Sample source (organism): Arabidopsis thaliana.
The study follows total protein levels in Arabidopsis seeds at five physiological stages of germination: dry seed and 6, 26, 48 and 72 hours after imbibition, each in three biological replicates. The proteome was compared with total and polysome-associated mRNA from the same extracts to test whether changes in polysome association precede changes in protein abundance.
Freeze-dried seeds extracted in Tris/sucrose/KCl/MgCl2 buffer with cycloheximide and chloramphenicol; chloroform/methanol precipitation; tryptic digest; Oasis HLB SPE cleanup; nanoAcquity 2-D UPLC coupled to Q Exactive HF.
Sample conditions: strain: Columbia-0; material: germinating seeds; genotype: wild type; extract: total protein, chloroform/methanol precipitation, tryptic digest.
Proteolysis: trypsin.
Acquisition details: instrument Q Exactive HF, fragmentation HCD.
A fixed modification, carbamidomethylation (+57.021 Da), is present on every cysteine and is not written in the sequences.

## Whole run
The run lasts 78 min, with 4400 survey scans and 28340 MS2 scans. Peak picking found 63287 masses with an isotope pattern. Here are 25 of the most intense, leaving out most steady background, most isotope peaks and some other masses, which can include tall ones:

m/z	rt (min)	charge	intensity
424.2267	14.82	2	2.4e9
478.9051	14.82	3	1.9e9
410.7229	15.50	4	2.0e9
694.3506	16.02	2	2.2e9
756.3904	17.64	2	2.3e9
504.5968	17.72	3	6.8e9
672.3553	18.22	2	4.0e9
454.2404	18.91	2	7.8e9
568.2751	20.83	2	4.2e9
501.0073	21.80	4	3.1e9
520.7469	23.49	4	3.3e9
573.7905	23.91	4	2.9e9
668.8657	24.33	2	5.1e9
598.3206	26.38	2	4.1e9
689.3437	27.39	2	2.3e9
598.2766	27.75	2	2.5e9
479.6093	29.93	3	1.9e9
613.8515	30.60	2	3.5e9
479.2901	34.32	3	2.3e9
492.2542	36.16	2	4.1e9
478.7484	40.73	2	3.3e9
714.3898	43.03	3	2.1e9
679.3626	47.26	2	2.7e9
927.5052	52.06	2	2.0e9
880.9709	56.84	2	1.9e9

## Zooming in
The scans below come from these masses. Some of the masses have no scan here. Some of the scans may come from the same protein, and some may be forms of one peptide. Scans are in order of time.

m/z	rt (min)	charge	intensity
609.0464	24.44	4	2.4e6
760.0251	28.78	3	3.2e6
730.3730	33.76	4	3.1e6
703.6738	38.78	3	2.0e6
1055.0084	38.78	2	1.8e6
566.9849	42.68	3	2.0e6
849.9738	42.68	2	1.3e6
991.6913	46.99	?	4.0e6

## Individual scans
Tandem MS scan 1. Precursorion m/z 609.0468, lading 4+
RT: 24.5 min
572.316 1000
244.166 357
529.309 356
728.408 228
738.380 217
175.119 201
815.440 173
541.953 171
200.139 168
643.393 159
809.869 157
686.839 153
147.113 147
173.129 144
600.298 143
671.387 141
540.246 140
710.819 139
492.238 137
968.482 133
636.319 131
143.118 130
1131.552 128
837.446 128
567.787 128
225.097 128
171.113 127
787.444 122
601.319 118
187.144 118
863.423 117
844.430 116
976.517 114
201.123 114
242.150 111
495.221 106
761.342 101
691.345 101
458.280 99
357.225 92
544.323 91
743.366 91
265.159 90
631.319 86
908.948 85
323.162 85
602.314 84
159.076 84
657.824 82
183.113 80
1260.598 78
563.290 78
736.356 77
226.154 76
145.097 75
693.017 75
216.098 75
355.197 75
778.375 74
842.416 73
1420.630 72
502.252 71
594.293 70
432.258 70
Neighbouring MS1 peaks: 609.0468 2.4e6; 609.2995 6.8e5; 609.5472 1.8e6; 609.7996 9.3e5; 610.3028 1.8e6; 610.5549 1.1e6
Annotated peaks: y1 = 147.11, y2 = 244.17, y4 = 502.25, y5 = 601.32, y6 = 738.38, y7 = 837.45, y8 = 968.48, y9 = 1131.55, y10 = 1260.60, y11 = 1420.63, y11++ = 710.82, y12++ = 761.34, y13++ = 809.87, y13+++ = 540.25, b3 = 357.23, b4 = 458.28, b5 = 572.32, b6 = 671.39, b7 = 728.41, b8 = 815.44, y2-H2O = 226.15, y3-H2O = 355.20, a5 = 544.32, a6 = 643.39, a8 = 787.44, int. TV-CO = 173.13, int. TV-H2O = 183.11, int. TV = 201.12, int. TN = 216.10, int. HVEE = 495.22
Possible peptides:
  RTVTNVGSPTCEYMVHVEEPK (confident, 99%)

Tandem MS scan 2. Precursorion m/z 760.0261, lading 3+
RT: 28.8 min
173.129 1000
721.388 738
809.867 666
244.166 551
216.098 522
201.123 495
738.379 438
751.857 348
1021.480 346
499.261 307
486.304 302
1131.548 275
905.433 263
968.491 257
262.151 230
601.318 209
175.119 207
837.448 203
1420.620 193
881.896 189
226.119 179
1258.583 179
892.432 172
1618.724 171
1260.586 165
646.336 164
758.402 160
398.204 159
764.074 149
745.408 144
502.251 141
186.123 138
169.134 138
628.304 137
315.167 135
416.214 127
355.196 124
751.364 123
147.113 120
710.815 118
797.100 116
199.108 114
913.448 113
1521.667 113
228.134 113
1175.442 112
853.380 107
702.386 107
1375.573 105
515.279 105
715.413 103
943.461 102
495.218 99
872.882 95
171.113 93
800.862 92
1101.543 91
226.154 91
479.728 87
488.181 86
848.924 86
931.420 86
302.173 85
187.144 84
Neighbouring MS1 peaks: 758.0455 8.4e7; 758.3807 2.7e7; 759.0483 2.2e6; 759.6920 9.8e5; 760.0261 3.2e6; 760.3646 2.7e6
Annotated peaks: y1 = 147.11, y2 = 244.17, y4 = 502.25, y5 = 601.32, y6 = 738.38, y7 = 837.45, y8 = 968.49, y9 = 1131.55, y10 = 1260.59, y11 = 1420.62, y11++ = 710.82, y12 = 1521.67, y13 = 1618.72, y13++ = 809.87, y14++ = 853.38, y15++ = 881.90, y16++ = 931.42, b2 = 201.12, b3 = 302.17, b4 = 416.21, b5 = 515.28, y2-H2O = 226.15, y3-H2O = 355.20, y13-H2O++ = 800.86, y15-H2O++ = 872.88, b4-H2O = 398.20, a2 = 173.13, int. PT-CO = 171.11, int. PT = 199.11, int. TN = 216.10, int. VTN = 315.17, int. PTCE = 488.18, int. HVEE = 495.22
Possible peptides:
  TVTNVGSPTCEYMVHVEEPK picked at isotope +1 (confident, 99%)

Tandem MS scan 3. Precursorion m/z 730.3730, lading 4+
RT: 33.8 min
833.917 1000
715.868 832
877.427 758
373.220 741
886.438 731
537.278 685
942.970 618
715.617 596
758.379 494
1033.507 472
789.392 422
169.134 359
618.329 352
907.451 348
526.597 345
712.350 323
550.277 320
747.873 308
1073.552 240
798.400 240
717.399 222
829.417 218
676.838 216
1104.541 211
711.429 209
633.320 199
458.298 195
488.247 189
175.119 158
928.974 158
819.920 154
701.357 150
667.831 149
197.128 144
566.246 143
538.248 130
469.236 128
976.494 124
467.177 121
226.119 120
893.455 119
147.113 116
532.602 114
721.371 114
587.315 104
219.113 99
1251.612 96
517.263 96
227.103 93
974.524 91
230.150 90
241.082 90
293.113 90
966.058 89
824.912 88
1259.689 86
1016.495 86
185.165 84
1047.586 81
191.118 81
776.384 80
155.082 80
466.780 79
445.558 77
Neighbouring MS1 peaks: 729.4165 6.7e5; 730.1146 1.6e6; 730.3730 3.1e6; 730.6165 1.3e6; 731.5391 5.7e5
Annotated peaks: y1 = 175.12, y3 = 373.22, y4 = 488.25, y5 = 587.32, y6 = 701.36, y7 = 758.38, y8 = 829.42, y9 = 886.44, y10 = 1033.51, y11 = 1104.54, y12 = 1251.61, b13++ = 633.32, b14++ = 676.84, b15++ = 712.35, b16++ = 747.87, b17++ = 798.40, b17+++ = 532.60, b18++ = 833.92, b19++ = 907.45, b20++ = 942.97, b21++ = 1016.50, b14-H2O++ = 667.83, b17-H2O++ = 789.39, b18-H2O++ = 824.91, int. AF-CO = 191.12, int. AF = 219.11
Possible peptides:
  NRPIGDRGAAGAESAATAFAFGAGNVDPTR picked at isotope +1 (probable, 90%)

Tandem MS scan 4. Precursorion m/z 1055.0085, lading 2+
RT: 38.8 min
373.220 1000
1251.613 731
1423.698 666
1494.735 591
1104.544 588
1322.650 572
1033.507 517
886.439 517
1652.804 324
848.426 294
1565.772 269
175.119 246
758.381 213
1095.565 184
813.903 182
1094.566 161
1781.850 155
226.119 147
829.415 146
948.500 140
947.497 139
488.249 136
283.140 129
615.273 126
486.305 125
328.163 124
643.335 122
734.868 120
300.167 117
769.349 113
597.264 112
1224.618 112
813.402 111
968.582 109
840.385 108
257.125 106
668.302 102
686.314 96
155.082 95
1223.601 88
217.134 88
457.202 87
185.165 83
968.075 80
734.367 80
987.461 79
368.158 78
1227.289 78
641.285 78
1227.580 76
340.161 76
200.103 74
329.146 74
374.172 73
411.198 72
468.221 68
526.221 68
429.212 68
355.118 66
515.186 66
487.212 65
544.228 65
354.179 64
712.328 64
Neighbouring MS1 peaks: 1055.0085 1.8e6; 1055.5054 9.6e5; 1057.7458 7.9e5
Annotated peaks: y1 = 175.12, y3 = 373.22, y4 = 488.25, y7 = 758.38, y8 = 829.42, y9 = 886.44, y10 = 1033.51, y11 = 1104.54, y12 = 1251.61, y13 = 1322.65, y14 = 1423.70, y15 = 1494.74, y16 = 1565.77, y17 = 1652.80, y18 = 1781.85, b3 = 200.10, b4 = 257.13, b5 = 328.16, b6 = 457.20, b8 = 615.27, b9 = 686.31, b7-H2O = 526.22, b8-H2O = 597.26, b9-H2O = 668.30, b10-H2O = 769.35, b11-H2O = 840.39, b12-H2O = 987.46, a5 = 300.17, a6 = 429.21, int. NVD = 329.15
Possible peptides:
  GAAGAESAATAFAFGAGNVDPTR (confident, 99%)

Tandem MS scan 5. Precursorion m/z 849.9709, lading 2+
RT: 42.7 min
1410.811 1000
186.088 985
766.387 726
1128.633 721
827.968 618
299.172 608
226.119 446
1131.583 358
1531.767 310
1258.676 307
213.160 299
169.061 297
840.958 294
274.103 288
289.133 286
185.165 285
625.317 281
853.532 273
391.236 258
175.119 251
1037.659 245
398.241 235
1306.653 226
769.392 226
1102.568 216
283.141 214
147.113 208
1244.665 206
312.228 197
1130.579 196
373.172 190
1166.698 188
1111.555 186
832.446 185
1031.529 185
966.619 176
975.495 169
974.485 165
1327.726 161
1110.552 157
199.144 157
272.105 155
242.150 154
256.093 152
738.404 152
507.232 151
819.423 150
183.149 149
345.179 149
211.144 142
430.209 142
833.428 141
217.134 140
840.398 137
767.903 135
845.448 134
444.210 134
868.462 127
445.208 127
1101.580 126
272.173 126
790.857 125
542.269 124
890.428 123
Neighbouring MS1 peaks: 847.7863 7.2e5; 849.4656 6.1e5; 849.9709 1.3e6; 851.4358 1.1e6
Annotated peaks: y1 = 175.12, y2 = 272.17, y7 = 853.53, y8 = 966.62, y9 = 1037.66, y10 = 1166.70, y12 = 1410.81, b2 = 289.13, b8 = 974.49, b2-NH3 = 272.11, precursor-H2O++ = 840.96, b8 isotope = 975.50
Possible peptides:
  KCPFEAIQIINLPR (confident, 99%)

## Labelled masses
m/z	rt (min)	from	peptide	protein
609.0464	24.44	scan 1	RTVTNVGSPTCEYMVHVEEPK	SBTI1.1
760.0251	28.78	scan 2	TVTNVGSPTCEYMVHVEEPK picked at isotope +1	SBTI1.1
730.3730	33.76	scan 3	NRPIGDRGAAGAESAATAFAFGAGNVDPTR picked at isotope +1	SBTI1.1
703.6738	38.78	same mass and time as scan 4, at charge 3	GAAGAESAATAFAFGAGNVDPTR	SBTI1.1
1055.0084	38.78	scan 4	GAAGAESAATAFAFGAGNVDPTR	SBTI1.1
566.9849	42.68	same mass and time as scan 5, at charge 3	KCPFEAIQIINLPR	ABCE2
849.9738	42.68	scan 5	KCPFEAIQIINLPR	ABCE2
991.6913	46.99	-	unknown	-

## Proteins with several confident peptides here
- Scans 1, 2, 3 and 4: 4 peptides of Subtilisin-like protease SBT1.1 (SBTI1.1, Q84WS0). These scans cover residues 592-621 and 694-714 of its 774 residues.